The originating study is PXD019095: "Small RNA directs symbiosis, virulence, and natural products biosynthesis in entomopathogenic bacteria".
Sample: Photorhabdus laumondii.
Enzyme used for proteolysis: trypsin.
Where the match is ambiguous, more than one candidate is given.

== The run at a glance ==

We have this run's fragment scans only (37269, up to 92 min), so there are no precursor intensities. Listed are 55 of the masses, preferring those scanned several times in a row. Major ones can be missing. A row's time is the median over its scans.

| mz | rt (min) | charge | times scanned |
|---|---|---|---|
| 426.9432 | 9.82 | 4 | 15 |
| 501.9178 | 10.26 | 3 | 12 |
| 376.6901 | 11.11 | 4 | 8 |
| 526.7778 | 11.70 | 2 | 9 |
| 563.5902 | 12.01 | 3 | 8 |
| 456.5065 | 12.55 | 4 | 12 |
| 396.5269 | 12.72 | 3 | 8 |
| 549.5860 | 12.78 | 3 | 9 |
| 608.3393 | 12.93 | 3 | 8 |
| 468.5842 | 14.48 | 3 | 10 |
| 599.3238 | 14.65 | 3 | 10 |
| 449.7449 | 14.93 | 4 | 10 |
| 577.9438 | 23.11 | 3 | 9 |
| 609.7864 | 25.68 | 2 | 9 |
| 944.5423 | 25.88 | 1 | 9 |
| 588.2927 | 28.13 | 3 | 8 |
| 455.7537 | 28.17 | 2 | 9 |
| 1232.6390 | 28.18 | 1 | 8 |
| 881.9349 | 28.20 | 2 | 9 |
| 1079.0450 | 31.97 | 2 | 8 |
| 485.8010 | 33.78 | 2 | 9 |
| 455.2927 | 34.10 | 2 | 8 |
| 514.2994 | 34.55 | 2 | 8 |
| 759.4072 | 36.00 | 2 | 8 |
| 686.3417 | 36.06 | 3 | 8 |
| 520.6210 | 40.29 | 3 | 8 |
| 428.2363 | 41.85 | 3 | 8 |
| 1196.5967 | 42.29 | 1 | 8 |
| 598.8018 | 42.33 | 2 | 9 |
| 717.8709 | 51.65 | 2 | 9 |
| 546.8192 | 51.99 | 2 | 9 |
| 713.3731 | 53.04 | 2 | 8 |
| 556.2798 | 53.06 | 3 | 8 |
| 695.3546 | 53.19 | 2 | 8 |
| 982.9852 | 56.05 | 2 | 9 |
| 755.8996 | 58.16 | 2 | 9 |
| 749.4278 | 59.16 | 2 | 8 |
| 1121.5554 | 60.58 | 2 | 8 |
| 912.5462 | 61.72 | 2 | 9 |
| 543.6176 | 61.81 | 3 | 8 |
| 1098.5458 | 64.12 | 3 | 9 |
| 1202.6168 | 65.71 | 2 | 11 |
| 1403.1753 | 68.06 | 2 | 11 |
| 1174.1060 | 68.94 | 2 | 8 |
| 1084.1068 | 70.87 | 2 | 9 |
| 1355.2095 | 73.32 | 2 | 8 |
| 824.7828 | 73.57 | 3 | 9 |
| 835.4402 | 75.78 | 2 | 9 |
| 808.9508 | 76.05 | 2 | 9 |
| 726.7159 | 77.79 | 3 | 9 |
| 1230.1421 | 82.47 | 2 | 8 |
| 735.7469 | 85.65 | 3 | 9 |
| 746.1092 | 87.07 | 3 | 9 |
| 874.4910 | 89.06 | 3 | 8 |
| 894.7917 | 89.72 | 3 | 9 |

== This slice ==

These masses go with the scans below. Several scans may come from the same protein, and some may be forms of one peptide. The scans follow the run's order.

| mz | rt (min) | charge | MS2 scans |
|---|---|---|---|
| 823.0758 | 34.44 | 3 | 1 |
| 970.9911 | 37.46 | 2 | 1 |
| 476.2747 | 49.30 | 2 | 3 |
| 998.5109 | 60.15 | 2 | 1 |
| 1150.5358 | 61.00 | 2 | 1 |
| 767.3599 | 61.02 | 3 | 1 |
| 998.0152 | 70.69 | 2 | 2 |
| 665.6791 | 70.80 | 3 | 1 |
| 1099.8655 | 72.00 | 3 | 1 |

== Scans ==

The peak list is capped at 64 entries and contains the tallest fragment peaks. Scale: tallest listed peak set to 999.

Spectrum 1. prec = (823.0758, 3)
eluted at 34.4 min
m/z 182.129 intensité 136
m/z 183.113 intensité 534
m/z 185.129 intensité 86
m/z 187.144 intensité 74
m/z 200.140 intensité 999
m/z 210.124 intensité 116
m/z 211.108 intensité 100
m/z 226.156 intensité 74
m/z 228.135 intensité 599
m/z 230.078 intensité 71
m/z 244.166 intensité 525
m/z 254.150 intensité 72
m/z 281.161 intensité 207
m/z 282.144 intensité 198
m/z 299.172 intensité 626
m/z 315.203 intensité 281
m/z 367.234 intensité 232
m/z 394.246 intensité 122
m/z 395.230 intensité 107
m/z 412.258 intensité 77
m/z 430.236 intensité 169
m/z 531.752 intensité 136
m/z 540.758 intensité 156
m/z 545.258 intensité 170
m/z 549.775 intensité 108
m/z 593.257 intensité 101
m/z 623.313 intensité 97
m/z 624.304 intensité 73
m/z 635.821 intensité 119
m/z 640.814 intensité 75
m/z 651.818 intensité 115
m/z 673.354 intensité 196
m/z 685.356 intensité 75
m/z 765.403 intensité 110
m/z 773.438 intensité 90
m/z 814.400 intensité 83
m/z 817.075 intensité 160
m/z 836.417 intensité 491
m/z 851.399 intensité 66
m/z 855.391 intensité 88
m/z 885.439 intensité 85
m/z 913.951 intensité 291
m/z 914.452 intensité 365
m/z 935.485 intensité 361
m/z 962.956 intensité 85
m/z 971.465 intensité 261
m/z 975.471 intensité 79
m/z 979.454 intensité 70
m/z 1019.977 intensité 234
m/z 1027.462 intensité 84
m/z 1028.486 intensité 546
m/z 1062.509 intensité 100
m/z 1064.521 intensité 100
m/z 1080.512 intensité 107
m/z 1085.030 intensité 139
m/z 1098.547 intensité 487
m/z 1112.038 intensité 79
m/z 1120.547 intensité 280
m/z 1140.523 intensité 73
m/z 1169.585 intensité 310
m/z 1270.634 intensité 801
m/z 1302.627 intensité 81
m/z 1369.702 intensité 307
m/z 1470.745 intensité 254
Matched peaks: AI internal 185.129, a2 200.140, b2-H2O 210.124, b2-NH3 211.108, y2-H2O 226.156, b2 228.135, ND internal 230.078, y2 244.166, b3-H2O 281.161, b3-NH3 282.144, b3 299.172, y3 315.203, b4-H2O 394.246, b4-NH3 395.230, b4 412.258, QTVT internal 430.236, y5 545.258, y9++ 549.775, b6-H2O 623.313, b6-NH3 624.304, y11++ 635.821, y6 673.354, y12++ 685.356, precursor-H2O+++ 817.075, y7 836.417, b9-H2O 851.399, y16++ 885.439, y17++ 913.951, y17++ iso1 914.452, y8 935.485, y18-NH3++ 962.956, y18++ 971.465, b10-H2O 979.454, y19-NH3++ 1019.977, y19++ 1028.486, b11-H2O 1080.512, y20++ 1085.030, y21-NH3++ 1112.038, y21++ 1120.547, y10 1169.585, y11 1270.634, y13 1470.745
Best hit: QVAINDGGNQTVTAYVYKDDAPK
P(correct): 99%
From: DUF1471 domain-containing protein (GPY51_06520, A0A6L9JK75)

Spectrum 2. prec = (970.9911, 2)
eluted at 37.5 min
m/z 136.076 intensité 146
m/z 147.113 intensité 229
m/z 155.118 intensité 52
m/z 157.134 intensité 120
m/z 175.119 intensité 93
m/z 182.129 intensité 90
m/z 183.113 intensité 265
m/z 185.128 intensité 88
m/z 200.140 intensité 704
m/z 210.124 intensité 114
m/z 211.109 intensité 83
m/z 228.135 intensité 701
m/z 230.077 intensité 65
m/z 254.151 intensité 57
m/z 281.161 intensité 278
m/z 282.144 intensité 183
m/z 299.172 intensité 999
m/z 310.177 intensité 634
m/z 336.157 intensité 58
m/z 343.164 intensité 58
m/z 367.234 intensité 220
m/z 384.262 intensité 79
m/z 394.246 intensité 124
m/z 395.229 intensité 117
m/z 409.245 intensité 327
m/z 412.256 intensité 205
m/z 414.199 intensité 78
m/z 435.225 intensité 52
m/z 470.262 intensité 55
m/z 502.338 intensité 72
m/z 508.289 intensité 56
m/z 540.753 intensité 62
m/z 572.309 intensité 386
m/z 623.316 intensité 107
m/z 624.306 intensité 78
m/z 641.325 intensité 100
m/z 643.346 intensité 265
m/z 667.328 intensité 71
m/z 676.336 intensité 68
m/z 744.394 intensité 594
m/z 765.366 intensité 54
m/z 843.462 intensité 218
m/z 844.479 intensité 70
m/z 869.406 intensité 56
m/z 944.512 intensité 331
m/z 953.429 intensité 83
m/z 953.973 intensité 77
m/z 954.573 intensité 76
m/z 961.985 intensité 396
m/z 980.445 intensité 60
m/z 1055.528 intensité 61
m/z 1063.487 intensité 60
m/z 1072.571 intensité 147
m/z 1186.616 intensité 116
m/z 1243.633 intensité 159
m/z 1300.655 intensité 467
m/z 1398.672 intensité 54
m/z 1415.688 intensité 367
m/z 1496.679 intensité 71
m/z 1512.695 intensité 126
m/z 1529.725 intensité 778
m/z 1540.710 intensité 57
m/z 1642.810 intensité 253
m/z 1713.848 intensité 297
Compared with scan 1, this peptide measures about 526.24 Da lighter. Shared peaks include scan 1's b2, b3 and b4. Moved by the same mass: that scan's y6 to 147.113 (y1 here), y7 to 310.177 (y2 here), y8 to 409.245 (y3 here), y10 to 643.346 (y5 here), y11 to 744.394 (y6 here).
Matched peaks: imm. Y 136.076, y1 147.113, AI-CO internal 157.134, AI internal 185.128, a2 200.140, b2-H2O 210.124, b2-NH3 211.109, b2 228.135, ND internal 230.077, b3-H2O 281.161, b3-NH3 282.144, b3 299.172, y2 310.177, TAY internal 336.157, IND internal 343.164, a4 384.262, b4-H2O 394.246, b4-NH3 395.229, y3 409.245, b4 412.256, AIND internal 414.199, VTAY internal 435.225, b5-H2O 508.289, y4 572.309, b6-H2O 623.316, b6-NH3 624.306, b6 641.325, y5 643.346, y6 744.394, y14++ 765.366, y7 843.462, y7 iso1 844.479, b9 869.406, y8 944.512, precursor-H2O++ 961.985, b10-NH3 980.445, y9 1072.571, y10 1186.616, y11 1243.633, y12 1300.655, y13 1415.688, y14-NH3 1512.695, y14 1529.725, y15 1642.810, y16 1713.848
Best hit: QVAINDGGNQTVTAYVYK
P(correct): 99%
From: DUF1471 domain-containing protein (GPY51_06520, A0A6L9JK75)

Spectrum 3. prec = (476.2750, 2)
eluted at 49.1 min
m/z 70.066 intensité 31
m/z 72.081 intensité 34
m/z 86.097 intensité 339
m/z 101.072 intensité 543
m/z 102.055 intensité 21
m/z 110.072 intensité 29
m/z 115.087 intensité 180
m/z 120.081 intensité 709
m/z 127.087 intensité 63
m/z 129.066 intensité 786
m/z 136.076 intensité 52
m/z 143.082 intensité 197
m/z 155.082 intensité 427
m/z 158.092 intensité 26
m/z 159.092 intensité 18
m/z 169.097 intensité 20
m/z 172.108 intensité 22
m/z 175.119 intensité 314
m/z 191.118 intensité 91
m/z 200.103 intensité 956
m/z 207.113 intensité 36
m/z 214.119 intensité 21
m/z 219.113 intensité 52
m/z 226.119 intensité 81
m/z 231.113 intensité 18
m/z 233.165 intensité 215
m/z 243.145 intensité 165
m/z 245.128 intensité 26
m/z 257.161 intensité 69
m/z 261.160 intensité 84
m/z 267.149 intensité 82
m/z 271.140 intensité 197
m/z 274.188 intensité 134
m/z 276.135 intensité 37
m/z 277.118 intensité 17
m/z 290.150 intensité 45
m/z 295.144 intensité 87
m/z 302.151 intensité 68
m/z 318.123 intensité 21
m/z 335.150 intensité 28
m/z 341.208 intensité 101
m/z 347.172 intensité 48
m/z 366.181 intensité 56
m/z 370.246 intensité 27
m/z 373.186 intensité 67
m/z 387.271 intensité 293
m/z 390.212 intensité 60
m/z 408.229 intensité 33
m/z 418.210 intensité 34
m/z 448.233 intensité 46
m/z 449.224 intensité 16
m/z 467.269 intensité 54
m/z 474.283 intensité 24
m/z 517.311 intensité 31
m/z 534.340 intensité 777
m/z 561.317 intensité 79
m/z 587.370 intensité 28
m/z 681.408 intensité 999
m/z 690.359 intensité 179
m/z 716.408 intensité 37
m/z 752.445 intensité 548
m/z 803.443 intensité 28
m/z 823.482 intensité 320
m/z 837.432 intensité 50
Matched peaks: imm. V 72.081, imm. L/I 86.097, a2 101.072, AA-CO internal 115.087, imm. F 120.081, b2 129.066, AA internal 143.082, y1-NH3 158.092, a3 172.108, y1 175.119, AF-CO internal 191.118, b3 200.103, AAA internal 214.119, AF internal 219.113, FI-CO internal 233.165, a4 243.145, y2-NH3 257.161, FI internal 261.160, FF-CO internal 267.149, b4 271.140, y2 274.188, AAF internal 290.150, FF internal 295.144, y5++ 341.208, AFF internal 366.181, y3-NH3 370.246, y3 387.271, a5 390.212, FFI internal 408.229, b5 418.210, precursor-H2O++ 467.269, y4-NH3 517.311, y4 534.340, y5 681.408, y6 752.445, y7 823.482
Best hit: GAAAFFIVR
P(correct): 99%
From: DUF1471 domain-containing protein (GPY51_06520, A0A6L9JK75)

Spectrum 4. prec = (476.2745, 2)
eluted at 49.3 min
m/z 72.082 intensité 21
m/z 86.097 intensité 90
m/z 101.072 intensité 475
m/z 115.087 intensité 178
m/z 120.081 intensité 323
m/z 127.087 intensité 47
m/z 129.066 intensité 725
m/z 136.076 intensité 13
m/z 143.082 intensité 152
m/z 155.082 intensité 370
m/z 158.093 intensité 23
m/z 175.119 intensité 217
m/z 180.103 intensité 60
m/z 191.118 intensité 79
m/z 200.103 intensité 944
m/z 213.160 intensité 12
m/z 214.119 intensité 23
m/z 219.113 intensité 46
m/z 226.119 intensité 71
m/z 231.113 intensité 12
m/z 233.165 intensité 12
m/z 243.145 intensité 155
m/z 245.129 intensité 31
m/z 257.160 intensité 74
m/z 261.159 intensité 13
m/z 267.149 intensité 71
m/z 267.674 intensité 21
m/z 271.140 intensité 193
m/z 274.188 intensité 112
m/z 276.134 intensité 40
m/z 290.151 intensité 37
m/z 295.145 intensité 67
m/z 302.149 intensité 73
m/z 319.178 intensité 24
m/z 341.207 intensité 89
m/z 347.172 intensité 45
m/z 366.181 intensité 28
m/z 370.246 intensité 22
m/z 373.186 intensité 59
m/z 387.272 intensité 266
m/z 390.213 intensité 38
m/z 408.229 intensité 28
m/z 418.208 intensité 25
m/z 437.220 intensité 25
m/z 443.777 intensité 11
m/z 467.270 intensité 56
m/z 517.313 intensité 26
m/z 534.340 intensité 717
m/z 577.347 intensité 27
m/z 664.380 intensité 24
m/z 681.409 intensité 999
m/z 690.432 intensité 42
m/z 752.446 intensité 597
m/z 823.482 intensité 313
The same precursor as scan 3 and at about the same time. The peaks in common include that scan's y1, y2, y3, y4, y5, y5++, y6 and y7.
Matched peaks: imm. V 72.082, imm. L/I 86.097, a2 101.072, AA-CO internal 115.087, imm. F 120.081, b2 129.066, AA internal 143.082, y1-NH3 158.093, y1 175.119, AF-CO internal 191.118, b3 200.103, IV internal 213.160, AAA internal 214.119, AF internal 219.113, FI-CO internal 233.165, a4 243.145, y2-NH3 257.160, FI internal 261.159, FF-CO internal 267.149, y4++ 267.674, b4 271.140, y2 274.188, AAF internal 290.151, FF internal 295.145, y5++ 341.207, AFF internal 366.181, y3-NH3 370.246, y3 387.272, a5 390.213, FFI internal 408.229, b5 418.208, AAFF internal 437.220, precursor-H2O++ 467.270, y4-NH3 517.313, y4 534.340, y5-NH3 664.380, y5 681.409, y6 752.446, y7 823.482
Best hit: GAAAFFIVR
P(correct): 99%
From: DUF1471 domain-containing protein (GPY51_06520, A0A6L9JK75)

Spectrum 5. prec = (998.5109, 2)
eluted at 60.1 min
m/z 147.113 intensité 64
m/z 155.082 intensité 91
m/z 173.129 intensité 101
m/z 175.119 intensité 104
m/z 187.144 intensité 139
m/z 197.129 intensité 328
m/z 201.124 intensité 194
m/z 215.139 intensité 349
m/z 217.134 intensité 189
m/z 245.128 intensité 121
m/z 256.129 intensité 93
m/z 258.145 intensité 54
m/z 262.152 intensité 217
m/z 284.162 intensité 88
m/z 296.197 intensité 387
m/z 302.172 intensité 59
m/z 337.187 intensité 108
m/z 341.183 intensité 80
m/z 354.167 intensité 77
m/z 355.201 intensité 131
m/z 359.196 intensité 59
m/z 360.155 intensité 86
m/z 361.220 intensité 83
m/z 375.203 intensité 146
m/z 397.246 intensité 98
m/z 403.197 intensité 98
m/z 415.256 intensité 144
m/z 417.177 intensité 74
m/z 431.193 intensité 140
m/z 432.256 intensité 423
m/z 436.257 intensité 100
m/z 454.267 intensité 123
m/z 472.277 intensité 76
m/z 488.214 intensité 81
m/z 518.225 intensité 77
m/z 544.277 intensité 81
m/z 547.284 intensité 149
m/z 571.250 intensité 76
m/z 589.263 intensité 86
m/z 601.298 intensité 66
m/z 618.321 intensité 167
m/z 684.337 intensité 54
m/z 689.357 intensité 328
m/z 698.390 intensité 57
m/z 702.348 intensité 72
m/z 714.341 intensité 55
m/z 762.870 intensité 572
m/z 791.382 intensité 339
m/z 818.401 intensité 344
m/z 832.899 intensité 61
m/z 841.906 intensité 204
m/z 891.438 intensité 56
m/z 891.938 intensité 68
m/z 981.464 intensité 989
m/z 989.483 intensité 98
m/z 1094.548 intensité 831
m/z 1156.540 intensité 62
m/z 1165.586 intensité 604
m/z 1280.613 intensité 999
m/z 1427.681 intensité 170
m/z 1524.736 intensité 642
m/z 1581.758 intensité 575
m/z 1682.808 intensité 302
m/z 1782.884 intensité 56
Matched peaks: GP internal 155.082, TV-CO internal 173.129, y1 175.119, a2 187.144, b2-H2O 197.129, TV internal 201.124, b2 215.139, y2-NH3 245.128, TGP internal 256.129, VTG internal 258.145, y2 262.152, TVT-H2O internal 284.162, b3-H2O 296.197, TVT internal 302.172, VTGP internal 355.201, TVTG internal 359.196, PFN[Deamidated] internal 360.155, y3 361.220, b4-H2O 397.246, TGPF internal 403.197, b4 415.256, GPFN[Deamidated] internal 417.177, PFN[Deamidated]A internal 431.193, y4 432.256, b5-H2O 454.267, b5 472.277, PFN[Deamidated]AI internal 544.277, y5 547.284, y6-NH3 601.298, y6 618.321, y7 689.357, b7-H2O 698.390, y13++ 714.341, y14++ 762.870, y15++ 791.382, y8 818.401, y16-H2O++ 832.899, y16++ 841.906, y17++ 891.438, y17++ iso1 891.938, y9 981.464, y10 1094.548, y11 1165.586, y12 1280.613, y13 1427.681, y14 1524.736, y15 1581.758, y16 1682.808
Best hit: ITVTGPFN[Deamidated]AIYEAADAVSR
P(correct): 99%
From: DUF1471 domain-containing protein (GPY51_06520, A0A6L9JK75)

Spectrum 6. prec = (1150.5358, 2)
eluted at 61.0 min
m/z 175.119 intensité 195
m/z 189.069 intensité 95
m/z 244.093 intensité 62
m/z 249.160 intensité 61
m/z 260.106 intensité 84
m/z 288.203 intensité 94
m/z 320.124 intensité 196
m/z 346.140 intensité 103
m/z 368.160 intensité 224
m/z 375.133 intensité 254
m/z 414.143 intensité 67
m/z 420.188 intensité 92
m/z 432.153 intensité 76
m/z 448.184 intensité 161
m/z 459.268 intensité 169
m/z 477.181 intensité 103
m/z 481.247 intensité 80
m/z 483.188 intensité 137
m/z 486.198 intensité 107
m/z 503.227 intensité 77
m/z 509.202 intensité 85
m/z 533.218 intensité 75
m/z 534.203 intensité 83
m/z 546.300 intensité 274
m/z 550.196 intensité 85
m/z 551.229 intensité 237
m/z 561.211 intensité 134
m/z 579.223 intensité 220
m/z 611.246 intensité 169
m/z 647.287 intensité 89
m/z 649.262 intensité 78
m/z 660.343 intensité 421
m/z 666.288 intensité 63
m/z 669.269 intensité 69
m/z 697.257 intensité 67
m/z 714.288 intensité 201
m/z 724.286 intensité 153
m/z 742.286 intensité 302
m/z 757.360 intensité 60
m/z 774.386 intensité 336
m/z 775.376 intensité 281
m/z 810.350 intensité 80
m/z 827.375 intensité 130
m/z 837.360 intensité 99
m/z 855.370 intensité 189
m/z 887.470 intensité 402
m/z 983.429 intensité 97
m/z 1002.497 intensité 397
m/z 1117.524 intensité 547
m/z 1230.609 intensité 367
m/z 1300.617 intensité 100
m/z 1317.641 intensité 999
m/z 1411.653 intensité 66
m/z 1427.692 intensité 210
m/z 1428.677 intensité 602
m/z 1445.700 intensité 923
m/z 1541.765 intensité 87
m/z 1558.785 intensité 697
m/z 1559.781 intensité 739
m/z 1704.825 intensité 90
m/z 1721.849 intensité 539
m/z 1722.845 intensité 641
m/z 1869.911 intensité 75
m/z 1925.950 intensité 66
Matched peaks: y1 175.119, b2 189.069, GAD internal 244.093, b3 260.106, y2 288.203, DGF internal 320.124, GFY internal 368.160, b4 375.133, b5-H2O 414.143, b5 432.153, y4 459.268, GFYI internal 481.247, DGFY internal 483.188, y5 546.300, a6 551.229, b6-H2O 561.211, b6 579.223, y6 660.343, a7 714.288, b7 742.286, y7-NH3 757.360, y7 774.386, y7 iso1 775.376, a8 827.375, b8-H2O 837.360, b8 855.370, y8 887.470, b9 983.429, y9 1002.497, y10 1117.524, y11 1230.609, y12-NH3 1300.617, y12 1317.641, y13-H2O 1427.692, y13-NH3 1428.677, y13 1445.700, y14-NH3 1541.765, y14 1558.785, y14 iso1 1559.781, y15-NH3 1704.825, y15 1721.849, y15 iso1 1722.845, y17 1925.950
Best hit: MGADGFYIQSLDDLNNSGNLR
P(correct): 99%
From: DUF1471 domain-containing protein (GPY51_06520, A0A6L9JK75)

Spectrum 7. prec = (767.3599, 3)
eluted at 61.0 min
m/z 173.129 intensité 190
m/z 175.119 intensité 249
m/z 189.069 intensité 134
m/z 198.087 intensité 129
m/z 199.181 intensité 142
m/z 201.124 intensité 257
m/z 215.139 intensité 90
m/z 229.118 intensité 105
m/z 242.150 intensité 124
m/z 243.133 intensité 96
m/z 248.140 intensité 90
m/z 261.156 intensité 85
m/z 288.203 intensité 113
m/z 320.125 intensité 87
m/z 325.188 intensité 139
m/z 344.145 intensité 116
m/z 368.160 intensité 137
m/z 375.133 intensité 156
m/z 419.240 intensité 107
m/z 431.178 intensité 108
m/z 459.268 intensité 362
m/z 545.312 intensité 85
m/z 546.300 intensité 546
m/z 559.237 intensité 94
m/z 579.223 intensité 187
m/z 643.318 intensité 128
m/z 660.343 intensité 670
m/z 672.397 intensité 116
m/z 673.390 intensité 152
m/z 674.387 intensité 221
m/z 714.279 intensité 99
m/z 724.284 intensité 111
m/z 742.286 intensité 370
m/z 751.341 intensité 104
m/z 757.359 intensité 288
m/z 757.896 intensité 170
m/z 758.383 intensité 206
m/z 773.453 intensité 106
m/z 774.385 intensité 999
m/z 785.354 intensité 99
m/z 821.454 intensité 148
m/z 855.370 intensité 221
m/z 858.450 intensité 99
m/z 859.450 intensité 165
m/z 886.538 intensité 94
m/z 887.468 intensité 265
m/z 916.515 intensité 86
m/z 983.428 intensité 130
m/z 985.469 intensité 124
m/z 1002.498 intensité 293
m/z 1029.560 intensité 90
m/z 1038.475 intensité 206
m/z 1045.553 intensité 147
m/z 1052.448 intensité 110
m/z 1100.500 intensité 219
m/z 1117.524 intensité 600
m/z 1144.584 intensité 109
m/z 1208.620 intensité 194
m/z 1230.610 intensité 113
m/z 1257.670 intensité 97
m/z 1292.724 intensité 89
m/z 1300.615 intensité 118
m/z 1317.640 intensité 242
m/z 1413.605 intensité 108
The same neutral mass as scan 6, in a different charge state and at about the same time. Recurring here: that scan's y5, y6, y7, y8, y9, y10, y11 and y12.
Matched peaks: SL-CO internal 173.129, y1 175.119, b2 189.069, SL internal 201.124, LD internal 229.118, IQ internal 242.150, y2 288.203, DGF internal 320.125, LDD internal 344.145, GFY internal 368.160, b4 375.133, SLDD internal 431.178, y4 459.268, y5 546.300, b6 579.223, y6-NH3 643.318, y6 660.343, b7 742.286, y7-NH3 757.359, y7 774.385, b8 855.370, y8 887.468, b9 983.428, y9-NH3 985.469, y9 1002.498, b10-H2O 1052.448, y10-NH3 1100.500, y10 1117.524, y11 1230.610, y12-NH3 1300.615, y12 1317.640, b13 1413.605
Best hit: MGADGFYIQSLDDLNNSGNLR
P(correct): 99%
From: DUF1471 domain-containing protein (GPY51_06520, A0A6L9JK75)
Looks chimeric with: NPLYEEIADVTIR, 2+, precursor 766.90. Ions: b3 325.188, y6 674.387, y8 916.515, y9 1045.553, y10 1208.620

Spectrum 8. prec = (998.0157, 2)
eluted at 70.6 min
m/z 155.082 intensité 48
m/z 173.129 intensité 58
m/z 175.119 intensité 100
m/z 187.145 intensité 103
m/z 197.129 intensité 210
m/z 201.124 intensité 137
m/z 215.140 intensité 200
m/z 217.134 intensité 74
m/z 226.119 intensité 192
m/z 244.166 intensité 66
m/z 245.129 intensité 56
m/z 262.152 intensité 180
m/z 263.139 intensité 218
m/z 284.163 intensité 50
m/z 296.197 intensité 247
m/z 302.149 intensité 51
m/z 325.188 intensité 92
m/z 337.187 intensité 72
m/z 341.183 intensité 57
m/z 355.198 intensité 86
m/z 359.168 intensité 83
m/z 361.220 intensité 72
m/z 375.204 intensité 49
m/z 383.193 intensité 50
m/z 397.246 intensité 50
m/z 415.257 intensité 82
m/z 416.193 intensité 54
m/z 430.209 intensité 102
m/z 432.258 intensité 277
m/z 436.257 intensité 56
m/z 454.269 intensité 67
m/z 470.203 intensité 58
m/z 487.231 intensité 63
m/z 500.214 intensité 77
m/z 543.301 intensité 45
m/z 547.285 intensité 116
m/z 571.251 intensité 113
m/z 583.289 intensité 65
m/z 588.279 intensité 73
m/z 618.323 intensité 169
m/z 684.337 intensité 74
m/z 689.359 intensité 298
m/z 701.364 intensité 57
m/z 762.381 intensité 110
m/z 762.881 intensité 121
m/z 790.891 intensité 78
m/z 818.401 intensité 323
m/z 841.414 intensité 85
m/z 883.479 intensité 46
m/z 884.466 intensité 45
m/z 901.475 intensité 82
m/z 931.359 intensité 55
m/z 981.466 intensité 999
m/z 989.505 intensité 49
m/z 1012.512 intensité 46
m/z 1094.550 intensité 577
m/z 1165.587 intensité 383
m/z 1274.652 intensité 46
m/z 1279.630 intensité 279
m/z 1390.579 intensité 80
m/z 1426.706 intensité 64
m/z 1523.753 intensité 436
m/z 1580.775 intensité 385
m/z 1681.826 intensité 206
Relative to scan 5, this peptide measures about 0.99 Da lighter. Recurring here: that scan's y4, y5, y6, y7, y8, y9, y10 and y11. Shifted by that mass, divided by the ion's charge: scan 5's y12 to 1279.630, y13 to 1426.706, y14 to 1523.753, y14++ to 762.381, y15 to 1580.775.
Matched peaks: GP internal 155.082, TV-CO internal 173.129, y1 175.119, a2 187.145, b2-H2O 197.129, TV internal 201.124, b2 215.140, PF-CO internal 217.134, PF internal 245.129, y2 262.152, b3-H2O 296.197, GPF internal 302.149, VTGP internal 355.198, PFN internal 359.168, y3 361.220, b4-H2O 397.246, b4 415.257, GPFN internal 416.193, PFNA internal 430.209, y4 432.258, b5-H2O 454.269, PFNAI internal 543.301, y5 547.285, y6 618.323, y7 689.359, y14++ 762.381, y14++ iso1 762.881, y15++ 790.891, y8 818.401, y16++ 841.414, b9 901.475, y9 981.466, precursor-NH3++ 989.505, y10 1094.550, y11 1165.587, y12 1279.630, y13 1426.706, y14 1523.753, y15 1580.775, y16 1681.826
Best hit: ITVTGPFNAIYEAADAVSR
P(correct): 99%
From: DUF1471 domain-containing protein (GPY51_06520, A0A6L9JK75)

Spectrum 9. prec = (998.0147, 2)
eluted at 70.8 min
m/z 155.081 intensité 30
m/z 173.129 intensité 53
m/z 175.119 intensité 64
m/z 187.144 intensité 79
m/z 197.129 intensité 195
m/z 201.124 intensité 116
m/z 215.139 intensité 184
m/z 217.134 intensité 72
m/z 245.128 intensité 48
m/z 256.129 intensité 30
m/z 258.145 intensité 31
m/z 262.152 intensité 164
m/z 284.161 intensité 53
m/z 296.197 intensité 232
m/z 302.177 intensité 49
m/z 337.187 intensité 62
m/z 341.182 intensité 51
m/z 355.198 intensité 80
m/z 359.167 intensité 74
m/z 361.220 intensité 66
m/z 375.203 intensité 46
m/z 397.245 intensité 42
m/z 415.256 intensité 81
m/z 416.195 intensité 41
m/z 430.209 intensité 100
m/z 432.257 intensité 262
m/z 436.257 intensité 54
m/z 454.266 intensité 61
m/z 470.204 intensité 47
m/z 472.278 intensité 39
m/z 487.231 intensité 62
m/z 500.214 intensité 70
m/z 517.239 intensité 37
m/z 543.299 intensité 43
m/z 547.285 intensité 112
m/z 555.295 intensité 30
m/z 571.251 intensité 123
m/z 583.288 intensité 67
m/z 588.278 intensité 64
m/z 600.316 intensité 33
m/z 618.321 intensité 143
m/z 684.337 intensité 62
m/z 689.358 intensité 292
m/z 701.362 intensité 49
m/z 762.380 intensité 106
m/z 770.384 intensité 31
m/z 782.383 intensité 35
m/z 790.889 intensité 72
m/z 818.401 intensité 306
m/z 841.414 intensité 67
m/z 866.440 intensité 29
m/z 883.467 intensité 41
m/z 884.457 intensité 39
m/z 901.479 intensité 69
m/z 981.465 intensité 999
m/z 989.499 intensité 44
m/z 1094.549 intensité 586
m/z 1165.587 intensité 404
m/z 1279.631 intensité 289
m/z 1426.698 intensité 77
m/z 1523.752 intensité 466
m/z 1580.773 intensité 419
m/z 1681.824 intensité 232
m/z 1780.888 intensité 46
Same precursor as scan 8 and at about the same time. Recurring here: scan 8's y12, y13, y14, y14++, y15, y15++, y16 and y16++.
Matched peaks: GP internal 155.081, TV-CO internal 173.129, y1 175.119, a2 187.144, b2-H2O 197.129, TV internal 201.124, b2 215.139, y2-NH3 245.128, TGP internal 256.129, VTG internal 258.145, y2 262.152, TVT-H2O internal 284.161, b3-H2O 296.197, TVT internal 302.177, VTGP internal 355.198, PFN internal 359.167, y3 361.220, b4-H2O 397.245, b4 415.256, GPFN internal 416.195, PFNA internal 430.209, y4 432.257, b5-H2O 454.266, b5 472.278, PFNAI internal 543.299, y5 547.285, y6-H2O 600.316, y6 618.321, y7 689.358, y14++ 762.380, y15-NH3++ 782.383, y15++ 790.889, y8 818.401, y16++ 841.414, b9-H2O 883.467, b9-NH3 884.457, b9 901.479, y9 981.465, precursor-NH3++ 989.499, y10 1094.549, y11 1165.587, y12 1279.631, y13 1426.698, y14 1523.752, y15 1580.773, y16 1681.824, y17 1780.888
Best hit: ITVTGPFNAIYEAADAVSR
P(correct): 99%
From: DUF1471 domain-containing protein (GPY51_06520, A0A6L9JK75)

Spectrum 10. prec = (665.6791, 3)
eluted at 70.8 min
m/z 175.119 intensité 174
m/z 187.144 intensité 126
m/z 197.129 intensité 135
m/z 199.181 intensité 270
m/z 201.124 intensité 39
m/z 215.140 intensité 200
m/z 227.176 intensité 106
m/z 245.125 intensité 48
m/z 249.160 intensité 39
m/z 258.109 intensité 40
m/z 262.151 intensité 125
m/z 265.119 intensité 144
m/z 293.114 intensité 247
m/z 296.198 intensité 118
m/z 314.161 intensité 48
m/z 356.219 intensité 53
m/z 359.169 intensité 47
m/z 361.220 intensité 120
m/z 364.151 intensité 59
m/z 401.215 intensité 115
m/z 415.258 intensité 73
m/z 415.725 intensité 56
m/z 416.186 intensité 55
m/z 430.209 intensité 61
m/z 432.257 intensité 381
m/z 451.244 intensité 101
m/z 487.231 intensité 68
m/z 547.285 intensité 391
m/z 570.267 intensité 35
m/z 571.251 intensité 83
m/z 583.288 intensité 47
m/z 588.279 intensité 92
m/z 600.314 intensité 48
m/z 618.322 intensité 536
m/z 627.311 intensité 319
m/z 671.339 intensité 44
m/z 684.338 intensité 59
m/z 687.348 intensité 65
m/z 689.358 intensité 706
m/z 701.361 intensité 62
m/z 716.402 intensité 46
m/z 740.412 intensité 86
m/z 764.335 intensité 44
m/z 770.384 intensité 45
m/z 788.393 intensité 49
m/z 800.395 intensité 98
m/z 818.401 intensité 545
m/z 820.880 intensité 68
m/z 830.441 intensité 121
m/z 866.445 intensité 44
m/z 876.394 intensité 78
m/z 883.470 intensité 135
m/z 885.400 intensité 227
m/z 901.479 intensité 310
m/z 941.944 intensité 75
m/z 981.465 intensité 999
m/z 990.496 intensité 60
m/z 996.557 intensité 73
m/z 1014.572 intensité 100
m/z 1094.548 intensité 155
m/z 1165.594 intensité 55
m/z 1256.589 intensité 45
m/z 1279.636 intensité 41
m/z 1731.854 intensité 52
The same neutral mass as scan 9, in a different charge state and at about the same time. The peaks in common include that scan's y5, y6, y7, y8, y9, y10, y11 and y12.
Matched peaks: y1 175.119, a2 187.144, b2-H2O 197.129, TV internal 201.124, b2 215.140, y2-NH3 245.125, AAD internal 258.109, y2 262.151, YE-CO internal 265.119, YE internal 293.114, b3-H2O 296.198, PFN internal 359.169, y3 361.220, YEA internal 364.151, b4 415.258, PFNA internal 430.209, y4 432.257, y5 547.285, y6-H2O 600.314, y6 618.322, y7 689.358, b7 716.402, y8-H2O 800.395, y8 818.401, b8 830.441, b9-H2O 883.470, b9 901.479, y9 981.465, b10-H2O 996.557, b10 1014.572, y10 1094.548, y11 1165.594, y12 1279.636
Best hit: ITVTGPFNAIYEAADAVSR
P(correct): 99%
From: DUF1471 domain-containing protein (GPY51_06520, A0A6L9JK75)

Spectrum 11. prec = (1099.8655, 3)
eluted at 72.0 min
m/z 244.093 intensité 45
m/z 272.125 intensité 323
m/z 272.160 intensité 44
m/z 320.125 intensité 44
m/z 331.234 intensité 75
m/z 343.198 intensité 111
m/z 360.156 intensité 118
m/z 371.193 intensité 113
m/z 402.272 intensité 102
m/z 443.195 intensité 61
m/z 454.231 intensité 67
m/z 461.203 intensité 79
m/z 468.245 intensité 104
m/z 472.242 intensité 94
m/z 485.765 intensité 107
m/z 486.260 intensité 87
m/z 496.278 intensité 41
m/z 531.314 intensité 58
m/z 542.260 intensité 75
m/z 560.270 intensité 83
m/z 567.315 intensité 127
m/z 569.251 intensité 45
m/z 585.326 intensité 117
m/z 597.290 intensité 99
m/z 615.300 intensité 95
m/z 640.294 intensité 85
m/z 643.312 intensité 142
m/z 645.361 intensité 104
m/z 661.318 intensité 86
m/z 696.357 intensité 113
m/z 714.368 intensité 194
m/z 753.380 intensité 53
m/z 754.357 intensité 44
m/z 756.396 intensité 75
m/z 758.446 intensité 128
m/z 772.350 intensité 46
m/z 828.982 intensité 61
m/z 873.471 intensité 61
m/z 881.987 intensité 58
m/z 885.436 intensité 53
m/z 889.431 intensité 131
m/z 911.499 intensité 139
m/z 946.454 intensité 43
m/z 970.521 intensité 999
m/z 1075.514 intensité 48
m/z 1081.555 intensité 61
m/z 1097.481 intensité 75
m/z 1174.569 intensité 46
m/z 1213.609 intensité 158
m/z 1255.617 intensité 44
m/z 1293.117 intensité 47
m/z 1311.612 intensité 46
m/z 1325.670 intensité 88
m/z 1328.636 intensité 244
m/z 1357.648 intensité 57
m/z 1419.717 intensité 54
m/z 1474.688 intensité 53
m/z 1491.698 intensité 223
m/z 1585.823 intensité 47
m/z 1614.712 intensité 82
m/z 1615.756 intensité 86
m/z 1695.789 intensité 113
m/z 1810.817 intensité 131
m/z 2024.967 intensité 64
Matched peaks: NE internal 244.093, b3 272.125, AVT internal 272.160, N[Deamidated]GF internal 320.125, y3 331.234, a4 343.198, PFD internal 360.156, b4 371.193, y4 402.272, b5-H2O 454.231, PFDT internal 461.203, b5 472.242, y9++ 485.765, y9++ iso1 486.260, y5 531.314, PFDTV internal 560.270, b6-H2O 567.315, PDLNE internal 569.251, b6 585.326, PDLNEA internal 640.294, y6 645.361, PFDTVT internal 661.318, b7-H2O 696.357, b7 714.368, y7 758.446, y8 873.471, y9 970.521, y10-H2O 1081.555, b11 1174.569, y11 1213.609, b12-H2O 1255.617, y12-NH3 1311.612, y12 1328.636, y13 1491.698, y15 1695.789, y16 1810.817
Best hit: AEAVTLEPFDTVTIN[Deamidated]GFYDNEPDLNEAIAK
P(correct): 95%
From: DUF1471 domain-containing protein (GPY51_06520, A0A6L9JK75)

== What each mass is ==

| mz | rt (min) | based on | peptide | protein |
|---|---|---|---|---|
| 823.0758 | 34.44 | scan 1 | QVAINDGGNQTVTAYVYKDDAPK | DUF1471 domain-containing protein (A0A6L9JK75) |
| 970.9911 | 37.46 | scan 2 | QVAINDGGNQTVTAYVYK | DUF1471 domain-containing protein (A0A6L9JK75) |
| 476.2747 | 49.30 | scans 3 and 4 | GAAAFFIVR | DUF1471 domain-containing protein (A0A6L9JK75) |
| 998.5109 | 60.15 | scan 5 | ITVTGPFN[Deamidated]AIYEAADAVSR | DUF1471 domain-containing protein (A0A6L9JK75) |
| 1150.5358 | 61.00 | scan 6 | MGADGFYIQSLDDLNNSGNLR | DUF1471 domain-containing protein (A0A6L9JK75) |
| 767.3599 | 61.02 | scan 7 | MGADGFYIQSLDDLNNSGNLR | DUF1471 domain-containing protein (A0A6L9JK75) |
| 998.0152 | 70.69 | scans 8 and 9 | ITVTGPFNAIYEAADAVSR | DUF1471 domain-containing protein (A0A6L9JK75) |
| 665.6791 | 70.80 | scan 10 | ITVTGPFNAIYEAADAVSR | DUF1471 domain-containing protein (A0A6L9JK75) |
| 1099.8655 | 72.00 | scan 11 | AEAVTLEPFDTVTIN[Deamidated]GFYDNEPDLNEAIAK | DUF1471 domain-containing protein (A0A6L9JK75) |

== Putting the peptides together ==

- Scans 1, 2, 3, 4, 5, 6, 7, 8, 9, 10 and 11: 6 peptides of DUF1471 domain-containing protein (GPY51_06520, A0A6L9JK75). These scans cover residues 41-59, 64-84, 115-144 and 150-181 of its 317 residues.